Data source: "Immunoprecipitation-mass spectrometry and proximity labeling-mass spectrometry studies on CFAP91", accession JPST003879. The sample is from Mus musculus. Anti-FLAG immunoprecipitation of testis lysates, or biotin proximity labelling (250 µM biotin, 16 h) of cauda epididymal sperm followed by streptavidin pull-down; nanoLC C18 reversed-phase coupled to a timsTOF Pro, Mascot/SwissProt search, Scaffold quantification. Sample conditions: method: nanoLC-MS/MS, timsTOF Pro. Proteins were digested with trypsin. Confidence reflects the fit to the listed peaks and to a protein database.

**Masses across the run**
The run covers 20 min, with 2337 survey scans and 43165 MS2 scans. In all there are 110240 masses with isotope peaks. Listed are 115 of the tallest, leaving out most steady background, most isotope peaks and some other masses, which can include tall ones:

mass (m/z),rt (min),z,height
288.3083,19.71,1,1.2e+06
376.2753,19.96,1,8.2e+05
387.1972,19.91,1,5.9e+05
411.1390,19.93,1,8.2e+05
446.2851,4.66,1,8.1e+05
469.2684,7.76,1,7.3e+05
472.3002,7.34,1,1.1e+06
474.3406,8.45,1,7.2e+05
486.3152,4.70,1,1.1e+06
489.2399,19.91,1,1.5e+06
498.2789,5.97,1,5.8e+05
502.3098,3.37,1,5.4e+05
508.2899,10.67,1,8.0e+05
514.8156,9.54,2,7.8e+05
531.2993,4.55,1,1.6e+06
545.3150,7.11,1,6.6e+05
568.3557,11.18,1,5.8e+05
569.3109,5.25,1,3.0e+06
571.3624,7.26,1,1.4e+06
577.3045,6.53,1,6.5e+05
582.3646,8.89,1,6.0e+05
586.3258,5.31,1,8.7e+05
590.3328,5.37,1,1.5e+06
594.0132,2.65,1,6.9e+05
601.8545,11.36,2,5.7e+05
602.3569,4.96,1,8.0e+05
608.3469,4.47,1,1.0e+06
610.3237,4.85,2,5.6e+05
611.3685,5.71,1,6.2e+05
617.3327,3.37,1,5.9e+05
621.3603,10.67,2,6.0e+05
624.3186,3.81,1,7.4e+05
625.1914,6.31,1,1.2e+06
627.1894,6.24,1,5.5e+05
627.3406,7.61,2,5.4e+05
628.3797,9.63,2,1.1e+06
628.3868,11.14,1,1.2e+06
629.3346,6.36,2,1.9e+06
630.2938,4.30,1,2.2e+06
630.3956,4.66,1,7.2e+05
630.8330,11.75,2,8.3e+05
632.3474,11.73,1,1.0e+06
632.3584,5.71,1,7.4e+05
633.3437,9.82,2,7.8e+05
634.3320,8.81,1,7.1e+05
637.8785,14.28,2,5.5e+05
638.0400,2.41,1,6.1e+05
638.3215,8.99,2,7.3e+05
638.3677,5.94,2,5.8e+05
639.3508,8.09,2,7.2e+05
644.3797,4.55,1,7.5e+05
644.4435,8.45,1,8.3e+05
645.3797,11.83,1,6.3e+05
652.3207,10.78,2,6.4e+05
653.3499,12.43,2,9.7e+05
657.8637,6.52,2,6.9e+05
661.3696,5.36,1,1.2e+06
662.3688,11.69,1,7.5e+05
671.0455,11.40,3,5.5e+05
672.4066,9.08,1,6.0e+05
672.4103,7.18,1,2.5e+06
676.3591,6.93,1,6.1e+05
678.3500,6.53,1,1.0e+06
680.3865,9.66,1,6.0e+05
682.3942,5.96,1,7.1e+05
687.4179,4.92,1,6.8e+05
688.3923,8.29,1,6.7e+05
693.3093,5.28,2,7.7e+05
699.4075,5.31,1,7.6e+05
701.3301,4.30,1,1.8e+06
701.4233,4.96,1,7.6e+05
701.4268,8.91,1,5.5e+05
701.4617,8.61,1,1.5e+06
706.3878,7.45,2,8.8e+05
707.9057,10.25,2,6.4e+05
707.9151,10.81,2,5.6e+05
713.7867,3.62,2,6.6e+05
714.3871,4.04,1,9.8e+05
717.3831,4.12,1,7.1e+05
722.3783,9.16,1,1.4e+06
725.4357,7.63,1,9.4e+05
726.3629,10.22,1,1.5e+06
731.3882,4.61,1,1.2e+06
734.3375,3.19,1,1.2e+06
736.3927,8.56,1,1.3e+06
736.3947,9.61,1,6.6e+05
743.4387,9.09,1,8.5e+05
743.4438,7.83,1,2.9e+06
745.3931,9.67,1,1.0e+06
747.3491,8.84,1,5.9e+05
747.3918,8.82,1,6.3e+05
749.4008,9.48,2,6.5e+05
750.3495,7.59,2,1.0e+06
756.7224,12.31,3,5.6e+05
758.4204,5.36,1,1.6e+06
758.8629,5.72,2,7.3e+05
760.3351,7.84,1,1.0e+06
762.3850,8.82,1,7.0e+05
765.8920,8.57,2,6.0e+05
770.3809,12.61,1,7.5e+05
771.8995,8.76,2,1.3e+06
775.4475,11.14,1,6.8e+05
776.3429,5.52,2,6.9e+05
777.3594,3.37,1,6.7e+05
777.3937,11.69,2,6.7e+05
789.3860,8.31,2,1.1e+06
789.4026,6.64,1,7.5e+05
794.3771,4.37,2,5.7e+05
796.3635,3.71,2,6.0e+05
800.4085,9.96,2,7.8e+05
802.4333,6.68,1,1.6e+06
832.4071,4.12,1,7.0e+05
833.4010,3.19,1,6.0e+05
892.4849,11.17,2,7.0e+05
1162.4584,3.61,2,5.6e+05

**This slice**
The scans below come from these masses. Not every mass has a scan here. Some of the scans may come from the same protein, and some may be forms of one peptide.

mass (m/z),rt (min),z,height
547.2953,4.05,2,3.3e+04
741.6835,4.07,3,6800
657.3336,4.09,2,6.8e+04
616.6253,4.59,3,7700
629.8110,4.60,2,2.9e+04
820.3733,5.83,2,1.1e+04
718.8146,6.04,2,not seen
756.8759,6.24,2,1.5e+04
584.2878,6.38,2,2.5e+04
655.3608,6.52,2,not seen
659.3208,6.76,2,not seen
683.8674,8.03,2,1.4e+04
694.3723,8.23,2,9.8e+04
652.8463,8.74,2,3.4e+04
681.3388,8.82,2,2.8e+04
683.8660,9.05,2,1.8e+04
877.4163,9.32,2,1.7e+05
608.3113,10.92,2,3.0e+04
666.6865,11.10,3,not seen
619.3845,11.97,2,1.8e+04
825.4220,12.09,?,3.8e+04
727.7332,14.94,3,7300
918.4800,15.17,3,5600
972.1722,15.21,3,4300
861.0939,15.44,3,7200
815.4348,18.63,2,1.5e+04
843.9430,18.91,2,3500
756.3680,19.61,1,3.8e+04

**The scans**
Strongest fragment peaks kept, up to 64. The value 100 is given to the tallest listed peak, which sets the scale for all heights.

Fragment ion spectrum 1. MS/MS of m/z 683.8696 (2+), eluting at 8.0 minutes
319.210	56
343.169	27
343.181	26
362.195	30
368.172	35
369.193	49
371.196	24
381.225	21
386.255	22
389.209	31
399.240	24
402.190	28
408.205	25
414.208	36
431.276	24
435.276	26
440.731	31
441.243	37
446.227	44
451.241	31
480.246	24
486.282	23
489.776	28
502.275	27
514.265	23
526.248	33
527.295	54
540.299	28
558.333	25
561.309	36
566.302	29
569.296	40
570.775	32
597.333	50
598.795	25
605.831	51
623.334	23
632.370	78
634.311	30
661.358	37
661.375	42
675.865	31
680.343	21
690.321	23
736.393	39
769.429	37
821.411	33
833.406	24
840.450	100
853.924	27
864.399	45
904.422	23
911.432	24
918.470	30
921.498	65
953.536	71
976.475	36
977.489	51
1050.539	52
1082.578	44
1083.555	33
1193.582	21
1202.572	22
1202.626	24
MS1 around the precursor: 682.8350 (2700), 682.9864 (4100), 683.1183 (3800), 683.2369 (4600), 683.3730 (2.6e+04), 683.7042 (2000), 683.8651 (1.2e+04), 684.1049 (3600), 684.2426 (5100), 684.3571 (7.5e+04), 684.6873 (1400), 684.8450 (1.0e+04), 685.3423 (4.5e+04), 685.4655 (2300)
Candidate sequences:
1. [Carbamidomethyl]-VQELAHELATAK, strong, 85%
Protein: Peroxisomal membrane protein PEX14 (Pex14, Q9R0A0)
Labelled peaks: 480.25 -> b_8-H2O^2+, 486.28 -> y_5-NH3, 566.30 -> b_10-H2O^2+, 605.83 -> y_11^2+, 632.37 -> y_6, 769.43 -> y_7, 840.45 -> y_8, 864.40 -> b_7, 953.54 -> y_9, 977.49 -> b_8, 1082.58 -> y_10, 1202.63 -> b_11-H2O

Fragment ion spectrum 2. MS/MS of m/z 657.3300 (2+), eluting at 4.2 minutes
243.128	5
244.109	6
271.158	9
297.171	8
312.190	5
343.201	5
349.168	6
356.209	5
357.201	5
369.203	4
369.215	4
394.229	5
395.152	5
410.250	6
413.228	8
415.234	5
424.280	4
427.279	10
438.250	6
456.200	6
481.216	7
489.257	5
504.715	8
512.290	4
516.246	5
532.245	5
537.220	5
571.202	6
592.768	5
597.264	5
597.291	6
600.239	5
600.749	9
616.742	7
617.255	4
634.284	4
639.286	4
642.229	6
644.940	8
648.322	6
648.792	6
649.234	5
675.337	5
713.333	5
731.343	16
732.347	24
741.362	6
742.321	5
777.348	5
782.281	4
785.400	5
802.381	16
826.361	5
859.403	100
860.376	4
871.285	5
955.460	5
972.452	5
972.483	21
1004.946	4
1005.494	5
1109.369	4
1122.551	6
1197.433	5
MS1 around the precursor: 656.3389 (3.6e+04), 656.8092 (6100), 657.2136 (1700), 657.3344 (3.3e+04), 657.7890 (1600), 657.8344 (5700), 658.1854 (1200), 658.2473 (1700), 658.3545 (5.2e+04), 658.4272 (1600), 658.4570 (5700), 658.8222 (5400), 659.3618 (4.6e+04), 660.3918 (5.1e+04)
Candidate sequences:
1. VGNALGAGNADQAR, strong, 90%
Protein: Multidrug and toxin extrusion protein 2 (Slc47a2, Q3V050)
Labelled peaks: 648.32 -> prec-H2O^2+, 713.33 -> y_7-H2O, 731.34 -> y_7, 802.38 -> y_8, 859.40 -> y_9, 955.46 -> y_10-NH3, 972.48 -> y_10

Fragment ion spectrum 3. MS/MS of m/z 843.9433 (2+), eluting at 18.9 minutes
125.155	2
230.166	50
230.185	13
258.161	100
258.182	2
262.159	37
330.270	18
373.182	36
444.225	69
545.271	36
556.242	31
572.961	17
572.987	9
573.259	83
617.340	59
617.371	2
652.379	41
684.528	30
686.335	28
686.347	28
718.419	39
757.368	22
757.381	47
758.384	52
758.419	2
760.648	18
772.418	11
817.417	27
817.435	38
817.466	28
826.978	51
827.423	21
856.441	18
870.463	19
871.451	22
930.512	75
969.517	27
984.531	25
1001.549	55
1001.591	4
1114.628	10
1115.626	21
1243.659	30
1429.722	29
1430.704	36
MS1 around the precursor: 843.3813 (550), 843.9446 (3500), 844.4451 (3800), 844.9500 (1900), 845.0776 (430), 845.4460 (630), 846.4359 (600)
Candidate sequences:
1. [Carbamidomethyl]-SLADELALVDVLEDK, weak, 50%
2. SLAD[Carbamidomethyl]ELALVDVLEDK, very weak, 10%
Positional isomers that this scan does not fully resolve.
Protein: L-lactate dehydrogenase B chain (Ldhb, P16125), if the peptide is right
Labelled peaks for the leading candidate: 573.26 -> b_5, 686.34 -> b_6, 757.37 -> b_7, 817.44 -> y_7, 870.46 -> b_8, 930.51 -> y_8, 969.52 -> b_9, 984.53 -> y_9-NH3, 1001.55 -> y_9, 1114.63 -> y_10, 1243.66 -> y_11, 1429.72 -> y_13

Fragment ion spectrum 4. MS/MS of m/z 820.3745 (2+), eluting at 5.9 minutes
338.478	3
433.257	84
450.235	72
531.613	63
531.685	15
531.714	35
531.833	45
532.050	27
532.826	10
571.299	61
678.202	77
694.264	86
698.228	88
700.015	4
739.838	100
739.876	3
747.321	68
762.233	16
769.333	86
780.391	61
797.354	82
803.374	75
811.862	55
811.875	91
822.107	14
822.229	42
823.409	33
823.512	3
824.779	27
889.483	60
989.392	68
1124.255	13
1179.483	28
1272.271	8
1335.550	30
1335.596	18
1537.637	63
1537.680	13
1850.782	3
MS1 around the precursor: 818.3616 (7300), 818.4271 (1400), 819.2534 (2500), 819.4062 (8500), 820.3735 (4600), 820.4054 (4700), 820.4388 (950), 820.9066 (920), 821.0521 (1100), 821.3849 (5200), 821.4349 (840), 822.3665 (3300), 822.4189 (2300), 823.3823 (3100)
Candidate sequences:
1. [Carbamidomethyl]-RLDEC[Carbamidomethyl]EEAFQGTK, very weak, 10%
2. RLDEC[Carbamidomethyl]E[Carbamidomethyl]EAFQGTK, very weak, 10%
3. RLDE[Carbamidomethyl]C[Carbamidomethyl]EEAFQGTK, very weak, 10%
4. RLD[Carbamidomethyl]EC[Carbamidomethyl]EEAFQGTK, very weak, 5%
Positional isomers that this scan does not fully resolve.
Protein: Proteasome activator complex subunit 3 (Psme3, P61290), if the peptide is right
Labelled peaks for the leading candidate: 747.32 -> b_12^2+, 780.39 -> y_7, 811.86 -> prec-NH3^2+, 989.39 -> b_7, 1335.55 -> b_10

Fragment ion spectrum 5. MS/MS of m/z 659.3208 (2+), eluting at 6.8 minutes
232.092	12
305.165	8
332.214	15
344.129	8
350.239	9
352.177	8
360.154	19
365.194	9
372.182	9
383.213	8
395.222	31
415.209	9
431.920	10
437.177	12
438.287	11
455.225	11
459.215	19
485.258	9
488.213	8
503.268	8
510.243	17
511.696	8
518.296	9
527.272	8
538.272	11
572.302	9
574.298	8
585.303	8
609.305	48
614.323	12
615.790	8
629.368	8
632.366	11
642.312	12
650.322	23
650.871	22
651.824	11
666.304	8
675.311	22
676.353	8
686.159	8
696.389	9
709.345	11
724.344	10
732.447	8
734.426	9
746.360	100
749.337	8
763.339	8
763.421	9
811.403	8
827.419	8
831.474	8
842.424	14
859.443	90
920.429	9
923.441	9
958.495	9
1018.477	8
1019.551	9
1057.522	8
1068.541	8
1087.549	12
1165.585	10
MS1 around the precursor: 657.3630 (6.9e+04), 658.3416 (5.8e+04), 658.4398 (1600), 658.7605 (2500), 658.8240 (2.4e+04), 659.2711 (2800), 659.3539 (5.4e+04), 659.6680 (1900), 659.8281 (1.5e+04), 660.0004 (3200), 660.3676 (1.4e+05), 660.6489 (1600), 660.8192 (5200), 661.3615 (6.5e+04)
Candidate sequences:
1. C[Carbamidomethyl]AQVLHVDYGR, very strong, 99%
Protein: Tudor domain-containing protein 6 (Tdrd6, P61407)
Labelled peaks: 609.31 -> y_5, 650.32 -> prec-H2O^2+, 709.35 -> b_6, 746.36 -> y_6, 842.42 -> y_7-NH3, 859.44 -> y_7, 923.44 -> b_8

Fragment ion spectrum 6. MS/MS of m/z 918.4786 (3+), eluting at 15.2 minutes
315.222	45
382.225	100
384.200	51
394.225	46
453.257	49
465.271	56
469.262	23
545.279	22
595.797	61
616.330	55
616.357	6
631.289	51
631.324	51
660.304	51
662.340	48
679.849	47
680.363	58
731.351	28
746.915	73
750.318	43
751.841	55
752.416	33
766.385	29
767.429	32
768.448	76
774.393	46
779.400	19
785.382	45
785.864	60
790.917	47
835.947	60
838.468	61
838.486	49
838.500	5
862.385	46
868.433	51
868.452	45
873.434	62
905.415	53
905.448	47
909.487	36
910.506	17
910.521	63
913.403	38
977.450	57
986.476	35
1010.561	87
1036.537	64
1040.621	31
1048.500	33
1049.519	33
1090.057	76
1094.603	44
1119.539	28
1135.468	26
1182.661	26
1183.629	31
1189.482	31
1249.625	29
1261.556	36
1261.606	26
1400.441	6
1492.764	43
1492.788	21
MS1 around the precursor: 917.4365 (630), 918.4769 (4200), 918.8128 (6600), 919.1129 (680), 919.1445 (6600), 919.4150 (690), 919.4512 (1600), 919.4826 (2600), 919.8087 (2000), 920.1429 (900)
Candidate sequences:
1. [Carbamidomethyl]-AFLADPSAFAAAAPAAAATTAAPAAAAAPAK, very weak, 25%
Protein: Large ribosomal subunit protein uL10 (Rplp0, P14869), if the peptide is right
Labelled peaks: 746.92 -> y_18^2+, 767.43 -> y_9, 838.49 -> y_10, 977.45 -> b_9, 1010.56 -> y_12, 1048.50 -> b_10, 1090.06 -> y_26^2+, 1094.60 -> y_13-NH3, 1119.54 -> b_11, 1182.66 -> y_14, 1261.61 -> b_13, 1492.79 -> y_18

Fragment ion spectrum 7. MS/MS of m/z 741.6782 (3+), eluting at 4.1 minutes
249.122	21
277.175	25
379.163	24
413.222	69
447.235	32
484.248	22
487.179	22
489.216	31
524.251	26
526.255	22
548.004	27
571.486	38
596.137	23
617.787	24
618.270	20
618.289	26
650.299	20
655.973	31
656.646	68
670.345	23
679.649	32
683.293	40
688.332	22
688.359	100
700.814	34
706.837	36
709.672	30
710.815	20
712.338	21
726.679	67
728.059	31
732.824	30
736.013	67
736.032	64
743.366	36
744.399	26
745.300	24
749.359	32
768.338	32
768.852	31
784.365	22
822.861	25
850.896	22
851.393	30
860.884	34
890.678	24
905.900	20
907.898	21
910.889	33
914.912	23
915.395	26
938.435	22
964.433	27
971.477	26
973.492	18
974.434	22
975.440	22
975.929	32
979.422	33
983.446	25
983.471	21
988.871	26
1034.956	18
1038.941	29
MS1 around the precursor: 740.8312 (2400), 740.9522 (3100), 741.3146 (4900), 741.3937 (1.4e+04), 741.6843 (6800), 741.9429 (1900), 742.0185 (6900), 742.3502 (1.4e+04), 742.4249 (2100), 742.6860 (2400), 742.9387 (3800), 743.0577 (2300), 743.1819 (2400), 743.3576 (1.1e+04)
Candidate sequences:
1. [Carbamidomethyl]-VTHETSAHEGQTEAPSIDEK, very weak, 15%
2. VTH[Carbamidomethyl]ETSAHEGQTEAPSIDEK, very weak, 10%
Positional isomers that this scan does not fully resolve.
Protein: Ubiquitin carboxyl-terminal hydrolase isozyme L3 (Uchl3, Q9JKB1) (or a close relative), if the peptide is right
Labelled peaks for the leading candidate: 524.25 -> b_4, 617.79 -> b_11^2+, 618.29 -> b_11^2+ 13C, 670.35 -> y_6-H2O, 688.36 -> y_6, 712.34 -> b_6, 732.82 -> b_13^2+, 736.01 -> prec-NH3^3+, 768.34 -> b_14^2+, 851.39 -> b_16-H2O^2+, 905.90 -> y_17-H2O^2+, 914.91 -> y_17^2+, 971.48 -> y_9-H2O, 974.43 -> b_18^2+, 983.45 -> y_18^2+, 1038.94 -> b_19^2+

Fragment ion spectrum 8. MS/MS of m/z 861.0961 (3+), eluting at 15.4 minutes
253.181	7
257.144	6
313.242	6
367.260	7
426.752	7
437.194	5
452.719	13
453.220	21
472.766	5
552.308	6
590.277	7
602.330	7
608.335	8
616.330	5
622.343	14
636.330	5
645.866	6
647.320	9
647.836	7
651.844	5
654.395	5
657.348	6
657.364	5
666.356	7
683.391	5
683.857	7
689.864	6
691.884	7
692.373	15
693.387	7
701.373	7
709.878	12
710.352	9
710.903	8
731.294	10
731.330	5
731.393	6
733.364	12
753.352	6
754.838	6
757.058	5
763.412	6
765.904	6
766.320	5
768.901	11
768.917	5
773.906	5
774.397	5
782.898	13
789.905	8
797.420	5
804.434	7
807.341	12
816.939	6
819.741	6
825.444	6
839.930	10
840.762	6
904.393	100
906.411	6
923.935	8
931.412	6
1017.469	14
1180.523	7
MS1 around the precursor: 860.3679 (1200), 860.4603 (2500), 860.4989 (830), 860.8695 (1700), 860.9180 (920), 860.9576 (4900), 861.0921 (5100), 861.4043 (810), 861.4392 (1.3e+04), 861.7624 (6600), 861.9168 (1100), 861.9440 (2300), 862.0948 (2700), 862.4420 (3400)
Candidate sequences:
1. LRDGLVGAQFWSAYIPC[Carbamidomethyl]QTQDR, strong, 90%
Protein: Dipeptidase 3 (Dpep3, Q9DA79)
Labelled peaks: 622.34 -> b_11^2+, 647.32 -> y_5, 654.40 -> b_6, 657.35 -> b_12-NH3^2+, 692.37 -> b_13-H2O^2+, 701.37 -> b_13^2+, 773.91 -> b_14-H2O^2+, 774.40 -> b_14-NH3^2+, 782.90 -> b_14^2+, 807.34 -> y_6, 904.39 -> y_7, 1017.47 -> y_8, 1180.52 -> y_9

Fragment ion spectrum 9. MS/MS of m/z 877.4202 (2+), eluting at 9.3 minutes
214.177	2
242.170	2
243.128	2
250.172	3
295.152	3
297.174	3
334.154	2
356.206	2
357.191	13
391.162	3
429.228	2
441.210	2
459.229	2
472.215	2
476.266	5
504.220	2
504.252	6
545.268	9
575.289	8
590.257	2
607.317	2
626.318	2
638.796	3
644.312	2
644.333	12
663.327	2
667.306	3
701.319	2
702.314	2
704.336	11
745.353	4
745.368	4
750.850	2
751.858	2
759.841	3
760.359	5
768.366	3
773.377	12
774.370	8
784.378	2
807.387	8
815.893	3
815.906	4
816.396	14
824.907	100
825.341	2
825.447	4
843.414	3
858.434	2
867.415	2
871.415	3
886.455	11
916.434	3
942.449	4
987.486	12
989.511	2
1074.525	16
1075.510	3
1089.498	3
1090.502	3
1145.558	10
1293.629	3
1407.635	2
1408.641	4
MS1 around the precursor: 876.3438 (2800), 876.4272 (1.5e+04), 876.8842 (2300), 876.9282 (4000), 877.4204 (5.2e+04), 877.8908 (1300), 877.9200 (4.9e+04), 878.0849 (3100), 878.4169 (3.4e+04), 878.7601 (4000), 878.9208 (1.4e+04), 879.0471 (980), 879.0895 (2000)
Candidate sequences:
1. RQSSGSTTNVASTPDSR selected as M+3, weak, 40%
Protein: CLIP-associating protein 1 (Clasp1, Q80TV8), if the peptide is right
Labelled peaks: 459.23 -> b_4, 545.27 -> b_11^2+, 575.29 -> y_5, 644.31 -> y_6-H2O, 704.34 -> b_7, 745.35 -> b_15^2+, 867.42 -> prec-NH3^2+

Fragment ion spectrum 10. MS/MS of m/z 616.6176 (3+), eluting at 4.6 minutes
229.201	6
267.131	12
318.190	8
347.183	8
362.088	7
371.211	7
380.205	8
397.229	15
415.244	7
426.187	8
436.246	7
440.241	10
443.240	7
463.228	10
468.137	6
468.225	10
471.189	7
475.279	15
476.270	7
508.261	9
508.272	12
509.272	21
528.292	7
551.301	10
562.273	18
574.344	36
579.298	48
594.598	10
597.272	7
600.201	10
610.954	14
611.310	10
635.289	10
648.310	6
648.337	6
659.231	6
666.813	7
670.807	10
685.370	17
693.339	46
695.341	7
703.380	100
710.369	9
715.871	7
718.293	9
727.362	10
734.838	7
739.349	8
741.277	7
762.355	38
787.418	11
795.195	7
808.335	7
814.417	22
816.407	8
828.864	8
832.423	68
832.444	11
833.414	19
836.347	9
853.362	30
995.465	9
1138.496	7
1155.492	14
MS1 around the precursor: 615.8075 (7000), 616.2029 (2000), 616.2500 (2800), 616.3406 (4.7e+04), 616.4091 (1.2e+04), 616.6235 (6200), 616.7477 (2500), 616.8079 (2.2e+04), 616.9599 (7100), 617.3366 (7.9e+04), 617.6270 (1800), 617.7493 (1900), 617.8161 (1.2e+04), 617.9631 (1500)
Candidate sequences:
1. HELQANC[Carbamidomethyl]YEEVKD[Carbamidomethyl]R, weak, 45%
2. HELQANC[Carbamidomethyl]YEEVK[Carbamidomethyl]DR, very weak, 25%
Positional isomers that this scan does not fully resolve.
Protein: Cofilin-1 (Cfl1, P18760), if the peptide is right
Labelled peaks for the leading candidate: 508.26 -> b_4, 551.30 -> a_5, 562.27 -> b_5-NH3, 574.34 -> y_4, 579.30 -> b_5, 610.95 -> prec-NH3^3+, 635.29 -> y_9^2+, 670.81 -> y_10^2+, 685.37 -> y_5-H2O, 693.34 -> b_6, 703.38 -> y_5, 734.84 -> y_11^2+, 814.42 -> y_6-H2O, 828.86 -> b_13-NH3^2+, 832.42 -> y_6, 836.35 -> b_7-NH3, 853.36 -> b_7, 1138.50 -> y_8-NH3

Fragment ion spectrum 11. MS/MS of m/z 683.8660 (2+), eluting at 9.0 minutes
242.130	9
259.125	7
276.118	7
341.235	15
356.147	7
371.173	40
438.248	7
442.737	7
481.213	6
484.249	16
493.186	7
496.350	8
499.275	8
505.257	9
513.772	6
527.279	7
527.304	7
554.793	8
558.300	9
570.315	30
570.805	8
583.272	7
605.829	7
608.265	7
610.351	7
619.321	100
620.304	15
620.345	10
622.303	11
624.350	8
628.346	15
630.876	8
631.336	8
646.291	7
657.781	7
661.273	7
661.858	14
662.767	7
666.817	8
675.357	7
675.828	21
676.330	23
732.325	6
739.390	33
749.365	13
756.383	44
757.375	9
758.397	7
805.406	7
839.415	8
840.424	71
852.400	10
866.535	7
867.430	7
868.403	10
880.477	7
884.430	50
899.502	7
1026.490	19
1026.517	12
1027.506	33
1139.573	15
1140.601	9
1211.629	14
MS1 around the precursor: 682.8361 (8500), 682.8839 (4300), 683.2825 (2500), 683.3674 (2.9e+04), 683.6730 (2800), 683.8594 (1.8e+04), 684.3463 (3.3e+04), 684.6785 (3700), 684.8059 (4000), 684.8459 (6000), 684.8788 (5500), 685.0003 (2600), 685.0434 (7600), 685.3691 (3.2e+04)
Candidate sequences:
1. [Carbamidomethyl]-VALWTEHGQLR, moderate, 75%
Protein: Beta-gamma crystallin domain containing 3 (Crybg3, A0A338P6N4), if the peptide is right
Labelled peaks: 505.26 -> y_8-NH3^2+, 513.77 -> y_8^2+, 527.30 -> b_4, 570.32 -> y_9^2+, 605.83 -> y_10^2+, 610.35 -> y_5, 628.35 -> b_5, 675.36 -> prec-NH3^2+, 739.39 -> y_6, 757.38 -> b_6, 840.42 -> y_7, 1026.52 -> y_8

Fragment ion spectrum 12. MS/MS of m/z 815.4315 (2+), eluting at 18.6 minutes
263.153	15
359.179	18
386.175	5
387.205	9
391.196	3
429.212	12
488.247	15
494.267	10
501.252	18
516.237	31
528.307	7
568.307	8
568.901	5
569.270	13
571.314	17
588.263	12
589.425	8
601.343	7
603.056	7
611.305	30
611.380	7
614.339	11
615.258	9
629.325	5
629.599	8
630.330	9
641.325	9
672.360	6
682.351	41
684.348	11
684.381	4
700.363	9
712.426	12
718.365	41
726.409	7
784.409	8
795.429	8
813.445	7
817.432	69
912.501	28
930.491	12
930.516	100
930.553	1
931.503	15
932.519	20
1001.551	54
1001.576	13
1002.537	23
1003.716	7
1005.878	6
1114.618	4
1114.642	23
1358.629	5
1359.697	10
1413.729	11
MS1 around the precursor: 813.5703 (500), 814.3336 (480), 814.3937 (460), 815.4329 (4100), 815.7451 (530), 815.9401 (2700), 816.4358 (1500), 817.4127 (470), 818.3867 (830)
Candidate sequences:
1. SLADELALVDVLEDK, strong, 90%
Protein: L-lactate dehydrogenase B chain (Ldhb, P16125)
Labelled peaks: 516.24 -> b_5, 611.31 -> b_6-H2O, 629.33 -> b_6, 672.36 -> a_7, 682.35 -> b_7-H2O, 700.36 -> b_7, 718.37 -> y_6, 795.43 -> b_8-H2O, 813.45 -> b_8, 817.43 -> y_7, 912.50 -> b_9, 930.52 -> y_8, 1001.55 -> y_9, 1114.64 -> y_10

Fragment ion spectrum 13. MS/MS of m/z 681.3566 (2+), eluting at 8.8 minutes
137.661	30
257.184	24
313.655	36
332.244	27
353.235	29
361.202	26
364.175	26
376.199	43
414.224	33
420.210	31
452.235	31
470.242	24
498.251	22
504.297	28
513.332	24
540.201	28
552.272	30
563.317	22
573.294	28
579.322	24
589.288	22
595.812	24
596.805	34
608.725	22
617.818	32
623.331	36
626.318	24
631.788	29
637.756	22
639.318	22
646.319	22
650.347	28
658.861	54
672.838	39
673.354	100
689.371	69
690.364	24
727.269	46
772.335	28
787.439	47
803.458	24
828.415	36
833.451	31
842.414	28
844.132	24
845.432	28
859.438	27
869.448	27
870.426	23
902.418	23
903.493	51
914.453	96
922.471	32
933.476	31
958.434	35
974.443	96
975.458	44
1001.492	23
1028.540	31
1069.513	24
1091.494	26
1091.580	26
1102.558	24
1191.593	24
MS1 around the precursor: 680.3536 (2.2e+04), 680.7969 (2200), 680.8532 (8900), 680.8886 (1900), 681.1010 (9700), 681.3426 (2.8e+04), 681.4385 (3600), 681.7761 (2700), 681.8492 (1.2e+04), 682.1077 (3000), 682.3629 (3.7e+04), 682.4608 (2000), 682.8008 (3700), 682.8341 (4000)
Candidate sequences: no confident match

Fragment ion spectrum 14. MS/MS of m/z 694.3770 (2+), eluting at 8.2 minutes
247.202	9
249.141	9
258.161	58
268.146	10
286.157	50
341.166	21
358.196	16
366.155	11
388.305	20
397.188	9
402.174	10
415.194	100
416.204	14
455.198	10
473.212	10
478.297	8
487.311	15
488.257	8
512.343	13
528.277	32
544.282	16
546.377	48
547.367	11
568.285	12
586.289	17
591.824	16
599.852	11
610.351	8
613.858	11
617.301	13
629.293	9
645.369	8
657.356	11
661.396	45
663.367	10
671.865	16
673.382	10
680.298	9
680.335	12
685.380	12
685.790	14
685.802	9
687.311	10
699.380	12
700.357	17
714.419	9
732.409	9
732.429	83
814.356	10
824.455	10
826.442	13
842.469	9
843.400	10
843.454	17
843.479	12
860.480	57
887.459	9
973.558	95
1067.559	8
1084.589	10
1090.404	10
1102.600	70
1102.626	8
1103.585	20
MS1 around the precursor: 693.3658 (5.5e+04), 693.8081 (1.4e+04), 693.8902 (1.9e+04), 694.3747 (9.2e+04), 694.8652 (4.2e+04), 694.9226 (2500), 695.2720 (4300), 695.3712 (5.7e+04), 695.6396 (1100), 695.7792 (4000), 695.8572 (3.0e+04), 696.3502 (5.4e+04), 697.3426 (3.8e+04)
Candidate sequences: unidentified

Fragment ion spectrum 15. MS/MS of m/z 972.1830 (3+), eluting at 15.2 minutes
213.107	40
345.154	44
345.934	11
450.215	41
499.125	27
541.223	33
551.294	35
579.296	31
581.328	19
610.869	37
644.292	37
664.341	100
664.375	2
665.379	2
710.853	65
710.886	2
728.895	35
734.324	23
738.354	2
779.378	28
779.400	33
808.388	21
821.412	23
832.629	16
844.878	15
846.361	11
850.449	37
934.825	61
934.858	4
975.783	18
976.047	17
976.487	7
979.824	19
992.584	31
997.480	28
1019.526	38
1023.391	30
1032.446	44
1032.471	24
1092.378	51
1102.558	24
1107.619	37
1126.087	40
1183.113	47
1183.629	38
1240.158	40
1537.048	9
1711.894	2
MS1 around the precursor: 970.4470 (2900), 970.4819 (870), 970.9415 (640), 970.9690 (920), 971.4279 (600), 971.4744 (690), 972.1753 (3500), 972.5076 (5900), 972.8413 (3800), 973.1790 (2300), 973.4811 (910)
Candidate sequences: no confident match

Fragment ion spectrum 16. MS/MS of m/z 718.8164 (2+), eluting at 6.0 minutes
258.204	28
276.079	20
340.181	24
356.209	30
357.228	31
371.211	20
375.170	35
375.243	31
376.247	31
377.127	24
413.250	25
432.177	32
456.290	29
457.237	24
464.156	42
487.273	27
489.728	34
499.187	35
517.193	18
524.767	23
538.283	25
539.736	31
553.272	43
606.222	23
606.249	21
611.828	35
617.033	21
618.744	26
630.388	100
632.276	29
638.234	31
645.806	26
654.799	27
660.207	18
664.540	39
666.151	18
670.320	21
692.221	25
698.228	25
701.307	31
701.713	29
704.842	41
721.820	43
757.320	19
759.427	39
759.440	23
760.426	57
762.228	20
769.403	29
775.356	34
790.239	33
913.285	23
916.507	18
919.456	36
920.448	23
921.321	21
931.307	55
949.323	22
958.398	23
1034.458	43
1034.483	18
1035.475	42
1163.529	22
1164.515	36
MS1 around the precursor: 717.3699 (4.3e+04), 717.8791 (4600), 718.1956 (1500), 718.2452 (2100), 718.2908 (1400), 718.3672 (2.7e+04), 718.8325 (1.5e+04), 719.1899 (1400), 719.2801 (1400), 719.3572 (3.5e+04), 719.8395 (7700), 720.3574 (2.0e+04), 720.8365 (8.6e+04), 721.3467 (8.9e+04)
Candidate sequences:
1. EGSEDC[Carbamidomethyl]EAALVEK, very strong, 99%
Protein: CDK5 regulatory subunit-associated protein 2 (Cdk5rap2, Q8K389)
Labelled peaks: 371.21 -> y_7-H2O^2+, 630.39 -> y_6, 759.43 -> y_7, 919.46 -> y_8, 931.31 -> b_9-H2O, 949.32 -> b_9, 1034.48 -> y_9, 1163.53 -> y_10

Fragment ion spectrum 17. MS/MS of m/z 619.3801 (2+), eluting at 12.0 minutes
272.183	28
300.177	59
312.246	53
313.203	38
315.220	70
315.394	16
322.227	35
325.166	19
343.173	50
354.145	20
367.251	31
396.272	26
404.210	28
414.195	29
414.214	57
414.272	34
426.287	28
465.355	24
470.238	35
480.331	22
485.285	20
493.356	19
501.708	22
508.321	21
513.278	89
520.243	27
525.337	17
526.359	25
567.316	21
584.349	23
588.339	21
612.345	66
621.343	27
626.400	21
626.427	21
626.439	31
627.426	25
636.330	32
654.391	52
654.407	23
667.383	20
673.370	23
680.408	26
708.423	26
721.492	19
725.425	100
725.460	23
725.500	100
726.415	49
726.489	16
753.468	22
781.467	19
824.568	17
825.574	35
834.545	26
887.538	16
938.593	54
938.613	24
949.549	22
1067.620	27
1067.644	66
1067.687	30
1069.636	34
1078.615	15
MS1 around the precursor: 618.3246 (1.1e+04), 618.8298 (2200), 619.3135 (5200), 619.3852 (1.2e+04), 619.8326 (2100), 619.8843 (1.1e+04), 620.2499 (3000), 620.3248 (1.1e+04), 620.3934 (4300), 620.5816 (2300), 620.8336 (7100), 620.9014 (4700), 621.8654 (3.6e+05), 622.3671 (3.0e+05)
Candidate sequences:
1. [Carbamidomethyl]-IENVVLVVPAK, strong, 90%
Protein: Xaa-Pro aminopeptidase 1 (Xpnpep1, Q6P1B1)
Labelled peaks: 414.20 -> b_3, 414.27 -> y_4, 513.28 -> b_4, 584.35 -> a_5, 612.35 -> b_5, 626.43 -> y_6, 725.43 -> b_6, 725.50 -> y_7, 824.57 -> y_8, 938.61 -> y_9, 1067.64 -> y_10

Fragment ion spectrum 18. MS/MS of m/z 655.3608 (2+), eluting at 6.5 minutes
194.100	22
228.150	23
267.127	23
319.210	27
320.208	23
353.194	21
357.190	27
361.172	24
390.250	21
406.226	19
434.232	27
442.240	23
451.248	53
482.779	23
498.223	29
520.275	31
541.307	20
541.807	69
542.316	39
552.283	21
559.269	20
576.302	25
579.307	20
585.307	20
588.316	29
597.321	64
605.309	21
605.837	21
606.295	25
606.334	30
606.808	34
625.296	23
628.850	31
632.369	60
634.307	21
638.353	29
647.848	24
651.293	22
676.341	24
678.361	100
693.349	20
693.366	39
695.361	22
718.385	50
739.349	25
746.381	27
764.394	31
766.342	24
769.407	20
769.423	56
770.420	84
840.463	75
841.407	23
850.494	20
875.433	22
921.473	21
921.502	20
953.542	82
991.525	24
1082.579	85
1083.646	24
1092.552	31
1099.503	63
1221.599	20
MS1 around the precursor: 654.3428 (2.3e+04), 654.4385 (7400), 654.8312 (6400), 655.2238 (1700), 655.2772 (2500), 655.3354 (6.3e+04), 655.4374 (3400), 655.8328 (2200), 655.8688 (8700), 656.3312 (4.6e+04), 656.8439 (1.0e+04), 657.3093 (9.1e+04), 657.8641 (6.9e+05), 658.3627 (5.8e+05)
Against scan 1, the neutral mass is about 57.02 Da lighter. Shared peaks include that scan's y_6, y_7, y_8, y_9, y_10 and y_11^2+.
Candidate sequences:
1. VQELAHELATAK, very strong, 99%
Protein: Peroxisomal membrane protein PEX14 (Pex14, Q9R0A0)
Labelled peaks: 541.31 -> b_5, 541.81 -> y_10^2+, 597.32 -> y_11-NH3^2+, 605.84 -> y_11^2+, 606.33 -> y_11^2+ 13C, 632.37 -> y_6, 678.36 -> b_6, 769.42 -> y_7, 840.46 -> y_8, 953.54 -> y_9, 991.53 -> b_9, 1082.58 -> y_10, 1092.55 -> b_10

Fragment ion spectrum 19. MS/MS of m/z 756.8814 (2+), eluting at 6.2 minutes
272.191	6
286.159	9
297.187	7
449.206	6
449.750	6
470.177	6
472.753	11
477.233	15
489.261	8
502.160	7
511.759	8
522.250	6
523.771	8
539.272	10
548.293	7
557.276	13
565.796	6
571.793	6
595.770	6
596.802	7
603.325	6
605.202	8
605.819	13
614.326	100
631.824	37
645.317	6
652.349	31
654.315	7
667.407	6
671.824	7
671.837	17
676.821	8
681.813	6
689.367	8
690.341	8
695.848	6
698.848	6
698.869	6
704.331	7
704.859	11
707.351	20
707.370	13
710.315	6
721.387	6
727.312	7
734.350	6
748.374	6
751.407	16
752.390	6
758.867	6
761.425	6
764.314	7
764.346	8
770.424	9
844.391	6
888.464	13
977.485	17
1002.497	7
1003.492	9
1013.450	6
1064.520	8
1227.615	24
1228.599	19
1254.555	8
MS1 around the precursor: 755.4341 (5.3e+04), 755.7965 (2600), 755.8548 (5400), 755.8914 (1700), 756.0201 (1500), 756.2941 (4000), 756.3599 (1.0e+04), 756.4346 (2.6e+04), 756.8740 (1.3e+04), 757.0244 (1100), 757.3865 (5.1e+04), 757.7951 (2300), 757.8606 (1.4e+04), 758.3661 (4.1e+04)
Candidate sequences:
1. [Carbamidomethyl]-LDPQNHVLYSNR, strong, 85%
Protein: Stress-induced-phosphoprotein 1 (Stip1, Q60864)
Labelled peaks: 557.28 -> y_9-NH3^2+, 565.80 -> y_9^2+, 614.33 -> y_10^2+, 652.35 -> y_5, 671.82 -> y_11^2+, 689.37 -> internal-PQNHVL, 748.37 -> prec-NH3^2+, 751.41 -> y_6, 844.39 -> b_7-NH3, 888.46 -> y_7, 1002.50 -> y_8, 1003.49 -> y_8 13C, 1227.62 -> y_10

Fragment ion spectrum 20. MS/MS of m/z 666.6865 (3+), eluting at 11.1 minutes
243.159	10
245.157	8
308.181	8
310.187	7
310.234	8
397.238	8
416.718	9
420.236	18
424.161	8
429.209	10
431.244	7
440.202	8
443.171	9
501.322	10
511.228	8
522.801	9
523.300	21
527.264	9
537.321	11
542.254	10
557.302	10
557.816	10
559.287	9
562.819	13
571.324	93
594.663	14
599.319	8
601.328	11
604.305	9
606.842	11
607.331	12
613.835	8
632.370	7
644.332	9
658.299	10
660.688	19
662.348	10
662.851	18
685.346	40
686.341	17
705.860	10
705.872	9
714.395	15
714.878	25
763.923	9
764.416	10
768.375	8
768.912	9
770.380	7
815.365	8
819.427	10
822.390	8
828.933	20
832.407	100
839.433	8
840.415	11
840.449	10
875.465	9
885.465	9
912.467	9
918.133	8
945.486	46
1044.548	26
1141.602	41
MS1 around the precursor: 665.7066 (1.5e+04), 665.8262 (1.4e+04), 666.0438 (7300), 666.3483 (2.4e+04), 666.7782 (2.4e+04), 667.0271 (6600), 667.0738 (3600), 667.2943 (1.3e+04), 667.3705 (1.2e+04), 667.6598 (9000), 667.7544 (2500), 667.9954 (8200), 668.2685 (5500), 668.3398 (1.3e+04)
Candidate sequences:
1. QTLEVSQAPVIFSH[Carbamidomethyl]SAAR, very weak, 35%
Protein: Dipeptidase 3 (Dpep3, Q9DA79), if the peptide is right
Labelled peaks: 660.69 -> prec-H2O^3+, 662.35 -> y_12-NH3^2+, 685.35 -> y_6, 705.86 -> y_13-NH3^2+, 763.92 -> y_14^2+, 768.38 -> b_7-H2O, 815.37 -> y_7-NH3, 819.43 -> y_15-H2O^2+, 832.41 -> y_7, 839.43 -> b_8-H2O, 840.42 -> b_8-NH3, 912.47 -> b_17^2+, 945.49 -> y_8, 1044.55 -> y_9, 1141.60 -> y_10

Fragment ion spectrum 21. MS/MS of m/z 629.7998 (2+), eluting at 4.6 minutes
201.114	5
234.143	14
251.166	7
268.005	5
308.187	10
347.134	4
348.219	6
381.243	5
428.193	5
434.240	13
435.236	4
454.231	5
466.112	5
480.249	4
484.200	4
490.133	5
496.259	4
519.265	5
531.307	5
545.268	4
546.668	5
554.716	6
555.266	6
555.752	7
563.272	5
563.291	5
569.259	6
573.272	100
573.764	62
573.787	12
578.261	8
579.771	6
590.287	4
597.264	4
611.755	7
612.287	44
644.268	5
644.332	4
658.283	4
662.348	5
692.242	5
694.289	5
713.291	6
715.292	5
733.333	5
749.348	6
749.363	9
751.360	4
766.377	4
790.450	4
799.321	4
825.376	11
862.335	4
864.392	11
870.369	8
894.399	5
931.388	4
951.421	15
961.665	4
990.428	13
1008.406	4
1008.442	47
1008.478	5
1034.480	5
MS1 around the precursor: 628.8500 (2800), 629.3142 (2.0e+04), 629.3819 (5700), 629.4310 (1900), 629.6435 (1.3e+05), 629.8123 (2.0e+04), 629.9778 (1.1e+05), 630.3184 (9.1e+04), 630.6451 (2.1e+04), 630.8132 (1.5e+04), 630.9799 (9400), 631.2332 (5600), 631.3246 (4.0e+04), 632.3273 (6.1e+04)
Candidate sequences:
1. IHGSDSVESAEK, very strong, 99%
Protein: Nucleoside diphosphate kinase B (Nme2, Q01768)
Labelled peaks: 563.27 -> y_5, 597.26 -> b_6, 644.33 -> y_6-H2O, 662.35 -> y_6, 749.36 -> y_7, 825.38 -> b_8, 864.39 -> y_8, 894.40 -> b_9-H2O, 951.42 -> y_9, 990.43 -> y_10-H2O, 1008.44 -> y_10

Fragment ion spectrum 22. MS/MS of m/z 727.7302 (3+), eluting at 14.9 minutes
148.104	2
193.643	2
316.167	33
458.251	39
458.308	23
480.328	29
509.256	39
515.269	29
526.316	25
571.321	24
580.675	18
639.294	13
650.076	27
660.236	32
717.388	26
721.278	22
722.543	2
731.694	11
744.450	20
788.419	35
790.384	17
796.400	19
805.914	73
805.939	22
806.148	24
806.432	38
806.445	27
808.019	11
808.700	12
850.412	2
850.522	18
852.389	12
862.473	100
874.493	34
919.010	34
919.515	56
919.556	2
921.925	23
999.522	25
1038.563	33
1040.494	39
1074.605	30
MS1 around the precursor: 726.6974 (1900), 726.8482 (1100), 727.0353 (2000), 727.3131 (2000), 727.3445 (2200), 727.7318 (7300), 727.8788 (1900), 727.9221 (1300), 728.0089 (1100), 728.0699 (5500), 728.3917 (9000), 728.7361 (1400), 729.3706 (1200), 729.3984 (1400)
Candidate sequences:
1. LAC[Carbamidomethyl]LIGVEGGHSLDTSLAVLR, strong, 90%
Protein: Dipeptidase 3 (Dpep3, Q9DA79)
Labelled peaks: 458.25 -> b_4, 458.31 -> y_4, 571.32 -> b_5, 805.94 -> y_16^2+, 806.45 -> y_16^2+ 13C, 862.47 -> y_17^2+, 874.49 -> y_8, 919.01 -> y_18^2+, 919.52 -> y_18^2+ 13C, 1074.61 -> y_10

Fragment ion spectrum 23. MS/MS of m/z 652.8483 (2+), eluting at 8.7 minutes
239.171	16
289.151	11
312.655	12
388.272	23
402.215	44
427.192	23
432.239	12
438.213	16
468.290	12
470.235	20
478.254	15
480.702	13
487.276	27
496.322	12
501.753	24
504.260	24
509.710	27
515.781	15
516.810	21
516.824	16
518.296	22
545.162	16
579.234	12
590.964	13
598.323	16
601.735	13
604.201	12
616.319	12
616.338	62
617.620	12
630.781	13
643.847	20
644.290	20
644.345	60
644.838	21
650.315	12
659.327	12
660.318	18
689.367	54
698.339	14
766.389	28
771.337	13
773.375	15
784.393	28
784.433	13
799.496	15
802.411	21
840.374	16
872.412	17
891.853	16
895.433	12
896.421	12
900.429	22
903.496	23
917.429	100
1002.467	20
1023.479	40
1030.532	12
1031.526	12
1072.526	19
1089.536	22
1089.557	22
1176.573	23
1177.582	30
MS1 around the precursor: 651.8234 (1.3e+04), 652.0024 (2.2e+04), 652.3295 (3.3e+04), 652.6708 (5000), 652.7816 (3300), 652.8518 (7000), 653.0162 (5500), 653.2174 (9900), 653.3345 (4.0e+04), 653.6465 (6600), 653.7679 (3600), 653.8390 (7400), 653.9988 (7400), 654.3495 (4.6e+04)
Candidate sequences:
1. KSADTLWDIQK, very strong, 99%
Protein: L-lactate dehydrogenase B chain (Ldhb, P16125)
Labelled peaks: 598.32 -> b_6-H2O, 616.34 -> b_6, 643.85 -> prec-H2O^2+, 644.35 -> prec-NH3^2+, 689.37 -> y_5, 784.39 -> b_7-H2O, 784.43 -> y_6-H2O, 802.41 -> b_7, 903.50 -> y_7, 917.43 -> b_8, 1030.53 -> b_9, 1031.53 -> b_9 13C, 1072.53 -> y_9-NH3, 1089.56 -> y_9, 1176.57 -> y_10, 1177.58 -> y_10 13C

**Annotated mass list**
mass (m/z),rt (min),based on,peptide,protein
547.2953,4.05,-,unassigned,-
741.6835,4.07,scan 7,[Carbamidomethyl]-VTHETSAHEGQTEAPSIDEK (only a guess),"Uchl3 (or a close relative), if the peptide is right"
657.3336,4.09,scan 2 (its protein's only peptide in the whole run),VGNALGAGNADQAR,Slc47a2 (rests on one peptide)
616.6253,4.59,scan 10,HELQANC[Carbamidomethyl]YEEVKD[Carbamidomethyl]R (only a guess),"Cfl1, if the peptide is right"
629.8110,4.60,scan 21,IHGSDSVESAEK,Nme2
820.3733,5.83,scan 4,[Carbamidomethyl]-RLDEC[Carbamidomethyl]EEAFQGTK (only a guess),"Psme3, if the peptide is right"
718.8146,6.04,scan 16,EGSEDC[Carbamidomethyl]EAALVEK,Cdk5rap2
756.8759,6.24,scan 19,[Carbamidomethyl]-LDPQNHVLYSNR,Stip1
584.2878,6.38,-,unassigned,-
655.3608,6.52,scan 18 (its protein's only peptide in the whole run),VQELAHELATAK,Pex14 (rests on one peptide)
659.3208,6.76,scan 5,C[Carbamidomethyl]AQVLHVDYGR,Tdrd6
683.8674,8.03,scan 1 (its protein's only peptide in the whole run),[Carbamidomethyl]-VQELAHELATAK,Pex14 (rests on one peptide)
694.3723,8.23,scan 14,unassigned,-
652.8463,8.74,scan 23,KSADTLWDIQK,Ldhb
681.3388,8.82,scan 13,unassigned,-
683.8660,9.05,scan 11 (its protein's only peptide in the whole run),[Carbamidomethyl]-VALWTEHGQLR (uncertain),"Crybg3, if the peptide is right (rests on one peptide)"
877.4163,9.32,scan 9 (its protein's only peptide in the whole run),RQSSGSTTNVASTPDSR selected as M+3 (only a guess),"Clasp1, if the peptide is right (rests on one peptide)"
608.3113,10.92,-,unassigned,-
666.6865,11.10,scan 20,QTLEVSQAPVIFSH[Carbamidomethyl]SAAR (only a guess),"Dpep3, if the peptide is right"
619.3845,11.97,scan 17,[Carbamidomethyl]-IENVVLVVPAK,Xpnpep1
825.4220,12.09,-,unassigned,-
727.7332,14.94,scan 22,LAC[Carbamidomethyl]LIGVEGGHSLDTSLAVLR,Dpep3
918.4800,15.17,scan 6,[Carbamidomethyl]-AFLADPSAFAAAAPAAAATTAAPAAAAAPAK (only a guess),"Rplp0, if the peptide is right"
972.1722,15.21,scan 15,unassigned,-
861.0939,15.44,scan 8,LRDGLVGAQFWSAYIPC[Carbamidomethyl]QTQDR,Dpep3
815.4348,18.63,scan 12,SLADELALVDVLEDK,Ldhb
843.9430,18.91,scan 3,[Carbamidomethyl]-SLADELALVDVLEDK (only a guess),"Ldhb, if the peptide is right"
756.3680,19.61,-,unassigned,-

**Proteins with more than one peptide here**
- Scans 8 and 22: 2 peptides of Dipeptidase 3 (Dpep3, Q9DA79). These scans cover residues 127-148 and 186-206 of its 493 residues. Scan 20 may belong here too.
- Scans 12 and 23: 2 peptides of L-lactate dehydrogenase B chain (Ldhb, P16125). These scans cover residues 44-58 and 319-329 of its 334 residues. Scan 3 may belong here too.